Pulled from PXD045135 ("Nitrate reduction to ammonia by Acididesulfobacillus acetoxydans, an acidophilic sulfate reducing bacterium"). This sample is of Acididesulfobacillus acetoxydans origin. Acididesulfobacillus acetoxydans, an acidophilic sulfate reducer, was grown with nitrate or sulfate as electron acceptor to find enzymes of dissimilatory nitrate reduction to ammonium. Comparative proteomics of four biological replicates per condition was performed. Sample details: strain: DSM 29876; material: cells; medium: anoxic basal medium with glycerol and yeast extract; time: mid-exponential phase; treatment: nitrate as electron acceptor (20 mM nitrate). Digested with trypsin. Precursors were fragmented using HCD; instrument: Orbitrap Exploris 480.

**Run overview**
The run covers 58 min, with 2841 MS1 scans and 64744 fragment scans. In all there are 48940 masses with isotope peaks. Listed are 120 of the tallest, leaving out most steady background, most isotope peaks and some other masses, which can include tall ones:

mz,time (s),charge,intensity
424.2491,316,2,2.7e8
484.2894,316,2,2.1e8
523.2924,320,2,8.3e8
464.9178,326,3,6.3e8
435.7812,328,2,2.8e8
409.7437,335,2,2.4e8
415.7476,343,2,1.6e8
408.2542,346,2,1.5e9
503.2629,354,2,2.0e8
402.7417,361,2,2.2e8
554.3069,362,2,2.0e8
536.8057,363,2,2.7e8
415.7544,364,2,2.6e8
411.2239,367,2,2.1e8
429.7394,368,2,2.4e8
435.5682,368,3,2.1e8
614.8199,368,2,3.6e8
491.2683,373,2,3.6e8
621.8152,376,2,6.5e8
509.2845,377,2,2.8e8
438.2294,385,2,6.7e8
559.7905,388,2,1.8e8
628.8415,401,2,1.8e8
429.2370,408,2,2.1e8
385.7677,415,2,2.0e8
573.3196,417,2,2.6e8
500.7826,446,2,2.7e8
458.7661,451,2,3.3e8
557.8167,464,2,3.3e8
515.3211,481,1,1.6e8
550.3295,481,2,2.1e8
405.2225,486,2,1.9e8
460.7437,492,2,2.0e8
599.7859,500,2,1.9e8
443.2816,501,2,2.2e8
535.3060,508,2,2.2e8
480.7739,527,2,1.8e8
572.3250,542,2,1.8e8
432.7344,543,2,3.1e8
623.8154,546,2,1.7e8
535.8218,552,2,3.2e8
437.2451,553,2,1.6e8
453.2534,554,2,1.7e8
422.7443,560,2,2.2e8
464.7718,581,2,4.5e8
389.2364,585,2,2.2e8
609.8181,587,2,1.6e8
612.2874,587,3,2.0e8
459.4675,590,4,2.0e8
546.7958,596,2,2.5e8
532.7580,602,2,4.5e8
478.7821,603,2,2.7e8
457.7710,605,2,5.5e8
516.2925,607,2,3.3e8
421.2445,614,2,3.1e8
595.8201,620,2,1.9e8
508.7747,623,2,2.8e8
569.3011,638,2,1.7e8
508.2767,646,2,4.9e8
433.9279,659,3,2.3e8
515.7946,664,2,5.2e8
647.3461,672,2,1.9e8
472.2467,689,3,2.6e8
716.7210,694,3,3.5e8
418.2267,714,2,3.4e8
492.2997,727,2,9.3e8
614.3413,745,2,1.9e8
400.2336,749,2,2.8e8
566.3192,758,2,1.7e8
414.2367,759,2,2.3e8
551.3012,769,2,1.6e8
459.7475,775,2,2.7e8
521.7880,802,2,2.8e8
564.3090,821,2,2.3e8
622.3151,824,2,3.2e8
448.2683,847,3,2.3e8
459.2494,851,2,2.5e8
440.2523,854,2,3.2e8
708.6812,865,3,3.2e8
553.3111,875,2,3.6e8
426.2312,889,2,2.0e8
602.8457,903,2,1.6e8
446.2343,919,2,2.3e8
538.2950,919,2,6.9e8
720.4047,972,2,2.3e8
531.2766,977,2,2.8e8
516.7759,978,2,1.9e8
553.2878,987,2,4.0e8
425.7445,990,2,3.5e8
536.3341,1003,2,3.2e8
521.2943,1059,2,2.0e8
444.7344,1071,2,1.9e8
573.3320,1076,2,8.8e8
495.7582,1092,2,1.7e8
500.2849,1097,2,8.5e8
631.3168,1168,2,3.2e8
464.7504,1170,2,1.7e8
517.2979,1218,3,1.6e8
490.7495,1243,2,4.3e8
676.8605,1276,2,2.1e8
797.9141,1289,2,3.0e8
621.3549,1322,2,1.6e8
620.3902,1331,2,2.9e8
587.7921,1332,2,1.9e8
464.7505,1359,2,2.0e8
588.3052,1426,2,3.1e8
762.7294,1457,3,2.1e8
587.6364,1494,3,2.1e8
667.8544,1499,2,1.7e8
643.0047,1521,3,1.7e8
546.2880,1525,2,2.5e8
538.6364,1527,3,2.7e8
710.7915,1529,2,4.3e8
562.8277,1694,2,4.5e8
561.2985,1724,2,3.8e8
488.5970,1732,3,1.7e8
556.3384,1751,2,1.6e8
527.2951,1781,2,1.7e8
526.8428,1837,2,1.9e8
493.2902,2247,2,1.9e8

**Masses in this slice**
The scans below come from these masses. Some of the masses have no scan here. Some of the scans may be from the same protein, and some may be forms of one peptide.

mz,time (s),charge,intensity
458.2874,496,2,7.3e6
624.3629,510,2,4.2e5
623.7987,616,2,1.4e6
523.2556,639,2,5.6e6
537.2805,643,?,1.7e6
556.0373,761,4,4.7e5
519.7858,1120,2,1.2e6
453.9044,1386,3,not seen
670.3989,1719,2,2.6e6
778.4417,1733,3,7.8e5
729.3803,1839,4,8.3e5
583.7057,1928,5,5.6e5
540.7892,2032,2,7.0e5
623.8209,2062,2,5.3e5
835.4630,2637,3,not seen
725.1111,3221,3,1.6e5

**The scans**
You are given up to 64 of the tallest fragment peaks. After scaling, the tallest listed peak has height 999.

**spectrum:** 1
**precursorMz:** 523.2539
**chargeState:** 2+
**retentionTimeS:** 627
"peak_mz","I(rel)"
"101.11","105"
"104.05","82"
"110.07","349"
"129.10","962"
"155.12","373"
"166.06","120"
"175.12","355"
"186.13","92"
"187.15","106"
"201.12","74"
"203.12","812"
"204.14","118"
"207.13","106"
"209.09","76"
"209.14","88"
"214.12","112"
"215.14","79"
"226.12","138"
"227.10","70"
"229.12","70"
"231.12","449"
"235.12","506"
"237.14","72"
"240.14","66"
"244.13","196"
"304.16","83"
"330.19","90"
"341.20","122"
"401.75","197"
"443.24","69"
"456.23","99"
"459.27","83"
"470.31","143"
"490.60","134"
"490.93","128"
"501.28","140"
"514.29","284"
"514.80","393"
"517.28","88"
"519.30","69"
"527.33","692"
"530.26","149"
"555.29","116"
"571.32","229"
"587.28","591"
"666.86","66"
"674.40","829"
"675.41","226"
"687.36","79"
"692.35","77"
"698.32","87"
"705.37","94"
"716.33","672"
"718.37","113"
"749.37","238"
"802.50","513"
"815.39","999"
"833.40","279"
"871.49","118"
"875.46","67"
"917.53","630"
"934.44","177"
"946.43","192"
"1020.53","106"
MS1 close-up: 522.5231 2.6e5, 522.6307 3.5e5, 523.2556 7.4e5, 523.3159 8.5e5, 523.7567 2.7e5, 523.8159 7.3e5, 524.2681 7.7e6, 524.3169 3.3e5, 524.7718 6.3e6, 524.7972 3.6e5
Assignments:
y1 175.12
y2 304.16
y4 530.26
y5 587.28
y6 716.33
y7 815.39
y8 946.43
b2 231.12
b3 330.19
a2 203.12
imm. M 104.05
Likeliest peptide: VMVEGPEER (0.99)

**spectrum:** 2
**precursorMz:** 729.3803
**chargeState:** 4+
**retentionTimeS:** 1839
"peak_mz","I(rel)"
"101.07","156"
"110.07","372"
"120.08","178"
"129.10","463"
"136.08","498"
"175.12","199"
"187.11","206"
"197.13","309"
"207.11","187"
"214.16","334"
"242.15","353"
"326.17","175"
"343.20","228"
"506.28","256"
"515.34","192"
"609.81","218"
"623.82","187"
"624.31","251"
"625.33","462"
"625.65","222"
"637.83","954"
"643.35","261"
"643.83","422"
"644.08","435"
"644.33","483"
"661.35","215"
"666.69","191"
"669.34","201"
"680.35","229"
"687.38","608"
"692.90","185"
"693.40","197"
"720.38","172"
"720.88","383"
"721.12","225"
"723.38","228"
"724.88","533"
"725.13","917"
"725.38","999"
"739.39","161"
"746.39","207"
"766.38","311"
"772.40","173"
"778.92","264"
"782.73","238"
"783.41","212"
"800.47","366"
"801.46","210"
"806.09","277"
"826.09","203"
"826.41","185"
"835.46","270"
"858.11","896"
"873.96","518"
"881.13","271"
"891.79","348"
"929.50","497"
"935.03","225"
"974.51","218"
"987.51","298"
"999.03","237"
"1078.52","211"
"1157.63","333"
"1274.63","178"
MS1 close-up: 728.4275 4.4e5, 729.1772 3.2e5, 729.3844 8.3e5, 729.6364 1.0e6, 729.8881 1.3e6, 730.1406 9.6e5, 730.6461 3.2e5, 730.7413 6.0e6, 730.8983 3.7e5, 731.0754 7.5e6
Assignments:
y1 175.12
y4 506.28
y5 643.35
y6 772.40
y8 987.51
y16++ 873.96
y18++ 999.03
y21+++ 782.73
y23+++ 858.11
y23++++ 643.83
y24+++ 891.79
y25+++ 929.50
b2 242.15
b3 343.20
b3-NH3 326.17
a1 101.07
a2 214.16
precursor-H2O++++ 724.88
precursor-NH3++++ 725.13
imm. H 110.07
imm. F 120.08
imm. Y 136.08
y23++++ M+1 644.08
y23++++ M+2 644.33
precursor-NH3++++ M+1 725.38
Likeliest peptide: QLTPEMAFHLGQAGAYVLSKEHPHPR (0.90)

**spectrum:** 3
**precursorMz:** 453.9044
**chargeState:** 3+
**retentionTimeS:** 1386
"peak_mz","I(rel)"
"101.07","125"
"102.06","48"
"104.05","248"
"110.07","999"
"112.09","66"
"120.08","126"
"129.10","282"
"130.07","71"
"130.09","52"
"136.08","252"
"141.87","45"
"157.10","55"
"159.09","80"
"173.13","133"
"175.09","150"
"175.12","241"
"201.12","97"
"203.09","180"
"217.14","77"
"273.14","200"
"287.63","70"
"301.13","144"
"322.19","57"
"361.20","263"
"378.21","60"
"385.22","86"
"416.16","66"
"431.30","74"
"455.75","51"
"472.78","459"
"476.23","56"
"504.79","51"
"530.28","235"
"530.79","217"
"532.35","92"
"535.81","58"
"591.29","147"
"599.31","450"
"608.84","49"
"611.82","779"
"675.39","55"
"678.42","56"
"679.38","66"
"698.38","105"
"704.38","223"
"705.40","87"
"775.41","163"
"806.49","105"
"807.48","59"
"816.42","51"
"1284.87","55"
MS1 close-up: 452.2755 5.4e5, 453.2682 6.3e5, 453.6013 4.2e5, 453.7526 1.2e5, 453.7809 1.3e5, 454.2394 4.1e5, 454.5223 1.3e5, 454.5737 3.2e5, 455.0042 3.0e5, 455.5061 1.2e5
Assignments:
y1 175.12
y7++ 472.78
y8++ 530.28
y9++ 611.82
b2 301.13
b3 416.16
a2 273.14
internal SL-CO 173.13
internal SL 201.12
imm. Q 101.07
imm. H 110.07
imm. R-NH3 112.09
imm. Y 136.08
imm. W 159.09
Likeliest peptide: HYDWQSLVRR (0.70)

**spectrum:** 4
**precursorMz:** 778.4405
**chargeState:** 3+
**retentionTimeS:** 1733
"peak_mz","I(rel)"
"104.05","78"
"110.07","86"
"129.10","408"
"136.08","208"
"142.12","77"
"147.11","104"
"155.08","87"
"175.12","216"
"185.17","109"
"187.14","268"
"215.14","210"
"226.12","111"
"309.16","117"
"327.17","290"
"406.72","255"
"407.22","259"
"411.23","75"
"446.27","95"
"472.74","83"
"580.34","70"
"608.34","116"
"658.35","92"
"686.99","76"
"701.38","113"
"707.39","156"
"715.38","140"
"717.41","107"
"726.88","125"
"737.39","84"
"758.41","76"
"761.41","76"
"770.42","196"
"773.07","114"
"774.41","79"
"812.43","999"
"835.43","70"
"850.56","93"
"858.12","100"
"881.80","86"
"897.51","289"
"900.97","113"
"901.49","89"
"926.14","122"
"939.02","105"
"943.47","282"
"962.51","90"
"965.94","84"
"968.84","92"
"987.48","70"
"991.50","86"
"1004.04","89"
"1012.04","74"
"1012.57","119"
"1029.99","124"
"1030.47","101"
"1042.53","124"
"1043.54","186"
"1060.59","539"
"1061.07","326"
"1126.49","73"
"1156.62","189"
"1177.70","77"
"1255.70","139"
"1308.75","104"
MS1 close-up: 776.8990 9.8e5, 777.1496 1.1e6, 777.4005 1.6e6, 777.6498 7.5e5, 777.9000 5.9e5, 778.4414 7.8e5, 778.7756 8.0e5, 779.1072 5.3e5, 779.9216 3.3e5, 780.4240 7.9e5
Assignments:
y1 175.12
y4 446.27
y6 658.35
y7 715.38
y8 812.43
y8++ 406.72
y9 943.47
y10 1042.53
b2 215.14
y18-NH3++ 939.02
a2 187.14
internal PGA 226.12
internal TPGA 327.17
internal PLAE 411.23
imm. M 104.05
y8++ M+1 407.22
Likeliest peptide: ITPGATPLAEKVLVMPGPDTAVR (0.90)

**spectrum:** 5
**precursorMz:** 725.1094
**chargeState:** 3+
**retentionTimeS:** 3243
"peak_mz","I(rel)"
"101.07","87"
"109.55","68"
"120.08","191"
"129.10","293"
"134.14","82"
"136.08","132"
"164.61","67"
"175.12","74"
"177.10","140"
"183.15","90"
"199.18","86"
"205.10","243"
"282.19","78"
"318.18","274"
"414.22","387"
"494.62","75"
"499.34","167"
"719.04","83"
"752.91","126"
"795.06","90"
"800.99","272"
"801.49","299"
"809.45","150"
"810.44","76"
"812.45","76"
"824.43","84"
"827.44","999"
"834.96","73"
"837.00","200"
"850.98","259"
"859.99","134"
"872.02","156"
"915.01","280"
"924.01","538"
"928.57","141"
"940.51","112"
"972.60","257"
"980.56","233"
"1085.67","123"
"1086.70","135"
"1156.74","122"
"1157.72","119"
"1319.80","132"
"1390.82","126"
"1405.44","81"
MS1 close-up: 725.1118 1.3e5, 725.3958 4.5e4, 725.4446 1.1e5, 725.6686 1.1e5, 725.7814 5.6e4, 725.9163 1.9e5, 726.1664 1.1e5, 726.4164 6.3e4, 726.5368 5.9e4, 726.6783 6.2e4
Assignments:
y4 499.34
y9 972.60
y10 1085.67
y11 1156.74
y12 1319.80
y13 1390.82
y15++ 800.99
y17++ 872.02
y18++ 928.57
b2 205.10
b3 318.18
y1-H2O 129.10
a2 177.10
imm. F 120.08
imm. Y 136.08
y15++ M+1 801.49
Likeliest peptide: GFLLAAPLAYALGLGFVPVRK (0.99)

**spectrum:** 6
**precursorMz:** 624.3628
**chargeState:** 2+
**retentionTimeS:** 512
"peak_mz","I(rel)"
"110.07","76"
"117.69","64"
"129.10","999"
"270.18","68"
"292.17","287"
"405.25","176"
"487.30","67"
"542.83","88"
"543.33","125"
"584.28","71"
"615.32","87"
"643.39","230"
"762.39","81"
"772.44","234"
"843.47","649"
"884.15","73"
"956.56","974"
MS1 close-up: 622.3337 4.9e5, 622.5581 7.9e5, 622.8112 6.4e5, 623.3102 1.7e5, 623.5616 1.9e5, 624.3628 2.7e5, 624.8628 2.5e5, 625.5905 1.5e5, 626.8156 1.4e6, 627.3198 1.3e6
Assignments:
y4 487.30
y6 643.39
y7 772.44
y8 843.47
y9 956.56
y10++ 542.83
b2 292.17
b3 405.25
y1-H2O 129.10
Likeliest peptide: YKLAEGVRPSK (0.99)

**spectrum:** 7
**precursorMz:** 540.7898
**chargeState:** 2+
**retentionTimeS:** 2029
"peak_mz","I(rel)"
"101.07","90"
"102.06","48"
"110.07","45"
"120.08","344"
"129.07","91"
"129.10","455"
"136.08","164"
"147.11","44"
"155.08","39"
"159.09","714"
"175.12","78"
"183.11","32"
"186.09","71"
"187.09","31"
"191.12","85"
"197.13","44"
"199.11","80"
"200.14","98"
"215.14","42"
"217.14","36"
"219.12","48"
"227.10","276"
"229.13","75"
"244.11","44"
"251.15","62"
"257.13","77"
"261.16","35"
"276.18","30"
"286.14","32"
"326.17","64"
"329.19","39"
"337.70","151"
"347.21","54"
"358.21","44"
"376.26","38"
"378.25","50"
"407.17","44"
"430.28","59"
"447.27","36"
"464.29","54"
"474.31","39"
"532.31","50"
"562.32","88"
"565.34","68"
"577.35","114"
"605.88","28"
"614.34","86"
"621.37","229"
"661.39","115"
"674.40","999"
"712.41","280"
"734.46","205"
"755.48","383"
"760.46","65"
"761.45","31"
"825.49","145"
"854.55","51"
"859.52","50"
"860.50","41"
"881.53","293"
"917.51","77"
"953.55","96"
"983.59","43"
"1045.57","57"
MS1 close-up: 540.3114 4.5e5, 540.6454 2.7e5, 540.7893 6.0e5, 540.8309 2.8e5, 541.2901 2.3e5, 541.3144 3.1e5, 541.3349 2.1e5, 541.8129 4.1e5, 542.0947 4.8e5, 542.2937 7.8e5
Assignments:
y1 175.12
y4 430.28
y5 577.35
y6 674.40
y6++ 337.70
y8 917.51
b3 407.17
y2-NH3 229.13
y6-NH3++ 329.19
internal PFI 358.21
imm. F 120.08
imm. Y 136.08
imm. W 159.09
Likeliest peptide: YGWPFIAAR (0.99)
Probable co-eluting peptide: GAGAIFTFGLK (2+), giving b2 129.07, y1 147.11, b3 186.09, b4 257.13, y4 464.29, y5 565.34, y6 712.41, y7 825.49, y9 953.55

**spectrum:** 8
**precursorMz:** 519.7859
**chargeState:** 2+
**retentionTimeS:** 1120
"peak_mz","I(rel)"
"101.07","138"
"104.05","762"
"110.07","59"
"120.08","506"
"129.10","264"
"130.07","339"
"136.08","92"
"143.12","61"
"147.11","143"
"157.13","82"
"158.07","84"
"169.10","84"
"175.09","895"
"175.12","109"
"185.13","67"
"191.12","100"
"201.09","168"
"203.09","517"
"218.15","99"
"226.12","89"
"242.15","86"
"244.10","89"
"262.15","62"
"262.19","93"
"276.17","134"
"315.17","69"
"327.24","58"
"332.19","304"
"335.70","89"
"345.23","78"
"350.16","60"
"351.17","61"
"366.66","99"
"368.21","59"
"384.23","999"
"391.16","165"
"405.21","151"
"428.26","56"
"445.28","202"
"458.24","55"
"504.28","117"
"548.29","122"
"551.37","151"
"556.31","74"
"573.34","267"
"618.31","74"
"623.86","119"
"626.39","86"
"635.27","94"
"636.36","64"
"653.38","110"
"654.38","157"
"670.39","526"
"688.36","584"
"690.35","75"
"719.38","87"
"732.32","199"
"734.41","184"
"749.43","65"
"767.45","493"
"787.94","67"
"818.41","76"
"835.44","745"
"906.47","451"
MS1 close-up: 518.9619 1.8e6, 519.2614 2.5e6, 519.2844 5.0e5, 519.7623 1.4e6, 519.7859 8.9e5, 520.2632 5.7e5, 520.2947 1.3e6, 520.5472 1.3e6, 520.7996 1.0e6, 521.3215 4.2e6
Assignments:
y1 175.12
y3 345.23
y5 573.34
y6 670.39
y6++ 335.70
y7 767.45
y7++ 384.23
b2 201.09
y5-NH3 556.31
b4-H2O 351.17
Likeliest peptide: EAAPPLDGLR (0.99)
Probable co-eluting peptide: MAFDQINAK (2+), giving y1 147.11, b2 203.09, y2 218.15, y3 332.19, b3 350.16, y4 445.28, y6 688.36, y7 835.44, y8 906.47

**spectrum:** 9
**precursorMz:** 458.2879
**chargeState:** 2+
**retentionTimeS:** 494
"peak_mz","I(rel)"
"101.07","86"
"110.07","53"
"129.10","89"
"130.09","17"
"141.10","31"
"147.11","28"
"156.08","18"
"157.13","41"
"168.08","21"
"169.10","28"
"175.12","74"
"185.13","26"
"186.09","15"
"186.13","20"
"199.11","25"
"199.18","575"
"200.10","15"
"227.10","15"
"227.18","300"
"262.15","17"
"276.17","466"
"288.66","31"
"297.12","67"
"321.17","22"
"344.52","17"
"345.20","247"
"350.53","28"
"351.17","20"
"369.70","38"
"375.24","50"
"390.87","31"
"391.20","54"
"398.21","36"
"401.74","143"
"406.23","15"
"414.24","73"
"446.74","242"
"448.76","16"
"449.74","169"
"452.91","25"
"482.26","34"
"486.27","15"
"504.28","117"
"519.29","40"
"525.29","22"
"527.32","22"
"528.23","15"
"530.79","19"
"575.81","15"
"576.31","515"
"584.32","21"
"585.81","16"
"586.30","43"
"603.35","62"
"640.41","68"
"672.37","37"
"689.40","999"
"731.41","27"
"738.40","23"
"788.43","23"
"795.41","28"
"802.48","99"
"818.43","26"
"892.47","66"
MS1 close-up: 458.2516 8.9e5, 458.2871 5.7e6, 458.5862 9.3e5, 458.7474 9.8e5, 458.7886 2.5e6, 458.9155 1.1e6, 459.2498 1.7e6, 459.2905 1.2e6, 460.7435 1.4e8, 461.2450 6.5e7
Assignments:
y1 175.12
y2 276.17
y3 391.20
y4 519.29
y5 576.31
y5++ 288.66
y6 689.40
y6++ 345.20
y7 802.48
y7++ 401.74
b2 227.18
b6 640.41
y6-NH3 672.37
a2 199.18
internal GK 186.13
internal IGKD 414.24
Likeliest peptide: IIIGKDTR (0.99)
Probable co-eluting peptide: QGQVELSR (2+), giving b2 186.09, y2 262.15, y3 375.24, y4 504.28, y5 603.35, y6 731.41, y7 788.43

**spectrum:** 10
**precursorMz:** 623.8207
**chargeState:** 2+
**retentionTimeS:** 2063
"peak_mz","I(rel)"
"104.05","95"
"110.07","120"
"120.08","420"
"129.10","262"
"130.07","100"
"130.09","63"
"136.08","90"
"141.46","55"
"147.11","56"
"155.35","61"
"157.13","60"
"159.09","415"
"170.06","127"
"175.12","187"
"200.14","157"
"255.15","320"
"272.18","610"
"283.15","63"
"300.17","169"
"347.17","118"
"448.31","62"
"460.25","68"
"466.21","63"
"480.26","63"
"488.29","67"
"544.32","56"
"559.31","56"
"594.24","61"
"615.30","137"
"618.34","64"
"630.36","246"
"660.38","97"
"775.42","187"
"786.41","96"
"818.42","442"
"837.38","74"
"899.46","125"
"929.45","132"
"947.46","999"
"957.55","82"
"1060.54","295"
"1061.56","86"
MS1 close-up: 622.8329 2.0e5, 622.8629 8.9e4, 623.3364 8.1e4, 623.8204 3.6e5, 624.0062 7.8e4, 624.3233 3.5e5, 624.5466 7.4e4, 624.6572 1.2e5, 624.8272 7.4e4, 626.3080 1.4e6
Assignments:
y1 175.12
y3 347.17
y4 460.25
y6 630.36
y8 818.42
y9 947.46
y10 1060.54
b2 300.17
y9-H2O 929.45
a2 272.18
precursor-NH3++ 615.30
imm. M 104.05
imm. W 159.09
Likeliest peptide: WLEGMGLLGDR (0.99)

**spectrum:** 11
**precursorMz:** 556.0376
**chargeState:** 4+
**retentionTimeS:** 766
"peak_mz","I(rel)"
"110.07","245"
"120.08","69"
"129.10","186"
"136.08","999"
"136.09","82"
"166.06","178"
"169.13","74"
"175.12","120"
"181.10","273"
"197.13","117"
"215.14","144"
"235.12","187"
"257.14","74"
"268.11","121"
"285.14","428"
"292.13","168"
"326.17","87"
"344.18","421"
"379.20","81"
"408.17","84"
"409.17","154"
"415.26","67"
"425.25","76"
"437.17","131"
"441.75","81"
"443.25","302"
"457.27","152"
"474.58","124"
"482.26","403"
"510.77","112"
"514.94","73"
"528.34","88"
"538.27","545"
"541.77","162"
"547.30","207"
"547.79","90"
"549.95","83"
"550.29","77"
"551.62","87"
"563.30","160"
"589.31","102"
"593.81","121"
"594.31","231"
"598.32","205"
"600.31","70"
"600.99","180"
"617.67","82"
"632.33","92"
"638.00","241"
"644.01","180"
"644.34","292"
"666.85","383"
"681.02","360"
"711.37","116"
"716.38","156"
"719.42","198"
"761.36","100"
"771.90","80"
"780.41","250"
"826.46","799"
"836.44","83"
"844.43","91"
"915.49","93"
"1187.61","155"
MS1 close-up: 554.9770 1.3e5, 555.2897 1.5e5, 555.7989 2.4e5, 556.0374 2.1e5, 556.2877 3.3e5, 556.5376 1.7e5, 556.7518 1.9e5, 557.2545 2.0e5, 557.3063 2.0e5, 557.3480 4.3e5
Assignments:
y1 175.12
y6++ 379.20
y7 844.43
y9++ 541.77
y10++ 598.32
y11++ 666.85
y12++ 716.38
y13++ 780.41
y14+++ 563.30
y15+++ 600.99
y16+++ 644.01
b2 292.13
y10-H2O++ 589.31
y13-NH3++ 771.90
imm. H 110.07
imm. Y 136.08
y16+++ M+1 644.34
Likeliest peptide: YQELQQVHLTHSPEEARR (0.99)

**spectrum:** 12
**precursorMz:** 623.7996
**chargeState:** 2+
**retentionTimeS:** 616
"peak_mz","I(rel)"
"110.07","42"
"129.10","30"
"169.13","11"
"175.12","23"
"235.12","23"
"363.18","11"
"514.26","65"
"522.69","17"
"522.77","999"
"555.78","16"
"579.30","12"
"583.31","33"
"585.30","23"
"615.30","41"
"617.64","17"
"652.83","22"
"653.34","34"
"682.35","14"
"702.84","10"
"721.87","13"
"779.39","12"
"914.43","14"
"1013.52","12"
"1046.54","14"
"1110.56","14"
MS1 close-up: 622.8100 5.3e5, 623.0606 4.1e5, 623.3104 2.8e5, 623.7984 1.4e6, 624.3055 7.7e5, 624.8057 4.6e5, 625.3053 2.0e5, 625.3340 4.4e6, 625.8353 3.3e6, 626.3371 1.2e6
Assignments:
y1 175.12
y3 363.18
y9++ 522.77
y9-NH3++ 514.26
internal PGLREE 682.35
Likeliest peptide: SDPGLREEMGR (0.75)

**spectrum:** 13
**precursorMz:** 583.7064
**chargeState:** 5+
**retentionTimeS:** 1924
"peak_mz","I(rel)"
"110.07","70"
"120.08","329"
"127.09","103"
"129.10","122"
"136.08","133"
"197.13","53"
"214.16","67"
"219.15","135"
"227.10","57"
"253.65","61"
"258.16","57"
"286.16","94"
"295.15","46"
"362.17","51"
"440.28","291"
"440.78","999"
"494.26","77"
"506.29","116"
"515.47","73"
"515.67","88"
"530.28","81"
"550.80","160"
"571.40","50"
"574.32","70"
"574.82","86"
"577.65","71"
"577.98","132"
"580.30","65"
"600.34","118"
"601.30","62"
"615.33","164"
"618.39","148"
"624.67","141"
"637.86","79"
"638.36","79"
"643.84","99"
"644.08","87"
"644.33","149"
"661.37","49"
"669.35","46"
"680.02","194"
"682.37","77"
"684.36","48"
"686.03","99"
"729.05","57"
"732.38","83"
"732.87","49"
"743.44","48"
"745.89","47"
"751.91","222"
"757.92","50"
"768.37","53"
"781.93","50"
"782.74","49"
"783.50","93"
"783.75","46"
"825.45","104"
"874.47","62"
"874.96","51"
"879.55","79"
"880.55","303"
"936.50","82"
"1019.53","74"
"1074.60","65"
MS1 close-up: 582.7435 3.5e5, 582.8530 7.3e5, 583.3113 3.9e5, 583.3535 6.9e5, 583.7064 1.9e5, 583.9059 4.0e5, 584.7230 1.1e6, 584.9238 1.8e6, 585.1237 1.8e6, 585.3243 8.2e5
Assignments:
y4 506.29
y4++ 253.65
y8++ 494.26
y9++ 550.80
y10++ 600.34
y13++ 745.89
y21+++ 782.74
b15-NH3++ 768.37
a2 214.16
imm. H 110.07
imm. F 120.08
imm. Y 136.08
Likeliest peptide: QLTPEMAFHLGQAGAYVLSKEHPHPR (0.60)

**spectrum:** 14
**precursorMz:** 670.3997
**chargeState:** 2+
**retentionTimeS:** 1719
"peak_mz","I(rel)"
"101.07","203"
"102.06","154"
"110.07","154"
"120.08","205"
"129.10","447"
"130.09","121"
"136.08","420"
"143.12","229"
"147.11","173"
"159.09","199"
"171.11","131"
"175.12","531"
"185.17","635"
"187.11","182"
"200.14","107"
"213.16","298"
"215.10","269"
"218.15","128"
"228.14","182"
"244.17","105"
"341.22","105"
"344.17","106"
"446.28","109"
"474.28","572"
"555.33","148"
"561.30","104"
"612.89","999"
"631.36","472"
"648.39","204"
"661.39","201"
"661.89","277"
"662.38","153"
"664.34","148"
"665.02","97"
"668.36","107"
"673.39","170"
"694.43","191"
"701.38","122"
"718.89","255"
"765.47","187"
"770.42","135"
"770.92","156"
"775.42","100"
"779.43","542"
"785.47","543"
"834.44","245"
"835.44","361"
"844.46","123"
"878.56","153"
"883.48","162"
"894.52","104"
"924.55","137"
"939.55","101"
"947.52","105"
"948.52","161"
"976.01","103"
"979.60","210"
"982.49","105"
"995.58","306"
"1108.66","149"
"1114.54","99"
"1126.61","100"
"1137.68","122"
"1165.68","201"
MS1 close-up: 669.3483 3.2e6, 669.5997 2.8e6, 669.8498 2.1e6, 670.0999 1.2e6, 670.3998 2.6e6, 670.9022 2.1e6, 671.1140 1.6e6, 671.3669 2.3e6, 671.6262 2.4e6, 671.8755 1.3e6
Assignments:
y1 175.12
y6 785.47
y10++ 612.89
b2 215.10
b5 555.33
b7 765.47
b8 878.56
b9 979.60
b10 1165.68
y2-NH3 344.17
y7-NH3 924.55
y8-NH3 995.58
y9-NH3 1108.66
a2 187.11
a10 1137.68
precursor-H2O++ 661.39
precursor-NH3++ 661.89
imm. W 159.09
Likeliest peptide: DVIARPLLTWR (0.99)
Probable co-eluting peptide: GGLYLGLESVSSR (2+), giving b3 228.14, b6 561.30, y8 834.44, y9 947.52

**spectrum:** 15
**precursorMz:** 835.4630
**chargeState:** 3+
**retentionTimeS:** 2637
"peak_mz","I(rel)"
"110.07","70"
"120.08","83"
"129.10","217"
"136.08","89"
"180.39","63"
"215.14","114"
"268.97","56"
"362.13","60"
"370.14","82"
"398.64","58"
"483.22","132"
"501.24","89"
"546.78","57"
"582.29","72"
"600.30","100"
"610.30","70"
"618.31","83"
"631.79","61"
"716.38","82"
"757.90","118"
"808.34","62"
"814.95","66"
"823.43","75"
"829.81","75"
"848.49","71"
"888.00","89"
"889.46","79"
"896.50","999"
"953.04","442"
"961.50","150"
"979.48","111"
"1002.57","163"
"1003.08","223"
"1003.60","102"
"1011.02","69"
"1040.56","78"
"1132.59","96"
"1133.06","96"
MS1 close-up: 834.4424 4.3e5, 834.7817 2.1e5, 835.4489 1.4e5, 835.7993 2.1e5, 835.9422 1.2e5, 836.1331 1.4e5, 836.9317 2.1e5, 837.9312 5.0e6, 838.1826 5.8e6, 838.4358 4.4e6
Assignments:
y16++ 896.50
y17++ 953.04
y18++ 1002.57
b6 501.24
b7 600.30
y1-H2O 129.10
y16-NH3++ 888.00
b5-H2O 370.14
b6-H2O 483.22
b7-H2O 582.29
b10-H2O 889.46
precursor-NH3+++ 829.81
internal LT 215.14
y18++ M+1 1003.08
Likeliest peptide: ESGGGLVLPPEEPERLAEAVLTLK (0.60)

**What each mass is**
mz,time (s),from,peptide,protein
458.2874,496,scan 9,IIIGKDTR,glmM
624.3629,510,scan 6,YKLAEGVRPSK,Glycosyl transferase group 1 (A0A8S0WKU7)
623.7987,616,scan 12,SDPGLREEMGR (uncertain),"Glycosyl transferase group 1 (A0A8S0WKU7), if the peptide is right"
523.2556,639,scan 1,VMVEGPEER,glmM
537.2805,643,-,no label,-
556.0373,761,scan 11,YQELQQVHLTHSPEEARR,Sporulation protein YqfD (A0A8S0Y4Z4)
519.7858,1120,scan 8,EAAPPLDGLR,glmM
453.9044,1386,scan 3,HYDWQSLVRR (uncertain),"Glycosyl transferase group 1 (A0A8S0WKU7), if the peptide is right"
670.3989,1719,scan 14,DVIARPLLTWR,Sporulation protein YqfD (A0A8S0Y4Z4)
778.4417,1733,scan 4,ITPGATPLAEKVLVMPGPDTAVR,Sporulation protein YqfD (A0A8S0Y4Z4)
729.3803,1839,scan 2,QLTPEMAFHLGQAGAYVLSKEHPHPR,glmM
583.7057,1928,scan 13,QLTPEMAFHLGQAGAYVLSKEHPHPR (uncertain),"glmM, if the peptide is right"
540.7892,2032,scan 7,YGWPFIAAR,Sporulation protein YqfD (A0A8S0Y4Z4)
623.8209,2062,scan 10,WLEGMGLLGDR,Glycosyl transferase group 1 (A0A8S0WKU7)
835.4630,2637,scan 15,ESGGGLVLPPEEPERLAEAVLTLK (uncertain),"Glycosyl transferase group 1 (A0A8S0WKU7), if the peptide is right"
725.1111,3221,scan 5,GFLLAAPLAYALGLGFVPVRK,apt

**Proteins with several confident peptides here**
- Scans 1, 2, 8 and 9: 4 peptides of Phosphoglucosamine mutase (glmM, A0A8S0WEQ4). These scans cover residues 17-50, 165-174 and 419-427 of its 449 residues. Scan 13 may belong here too.
- Scans 4, 7, 11 and 14: 4 peptides of Sporulation protein YqfD (DEACI_1273, A0A8S0Y4Z4). These scans cover residues 75-83, 300-310, 323-340 and 354-376 of its 397 residues.
- Scans 6 and 10: 2 peptides of Glycosyl transferase group 1 (DEACI_0250, A0A8S0WKU7). These scans cover residues 312-322 and 400-410 of its 451 residues. Scans 3, 12 and 15 may belong here too.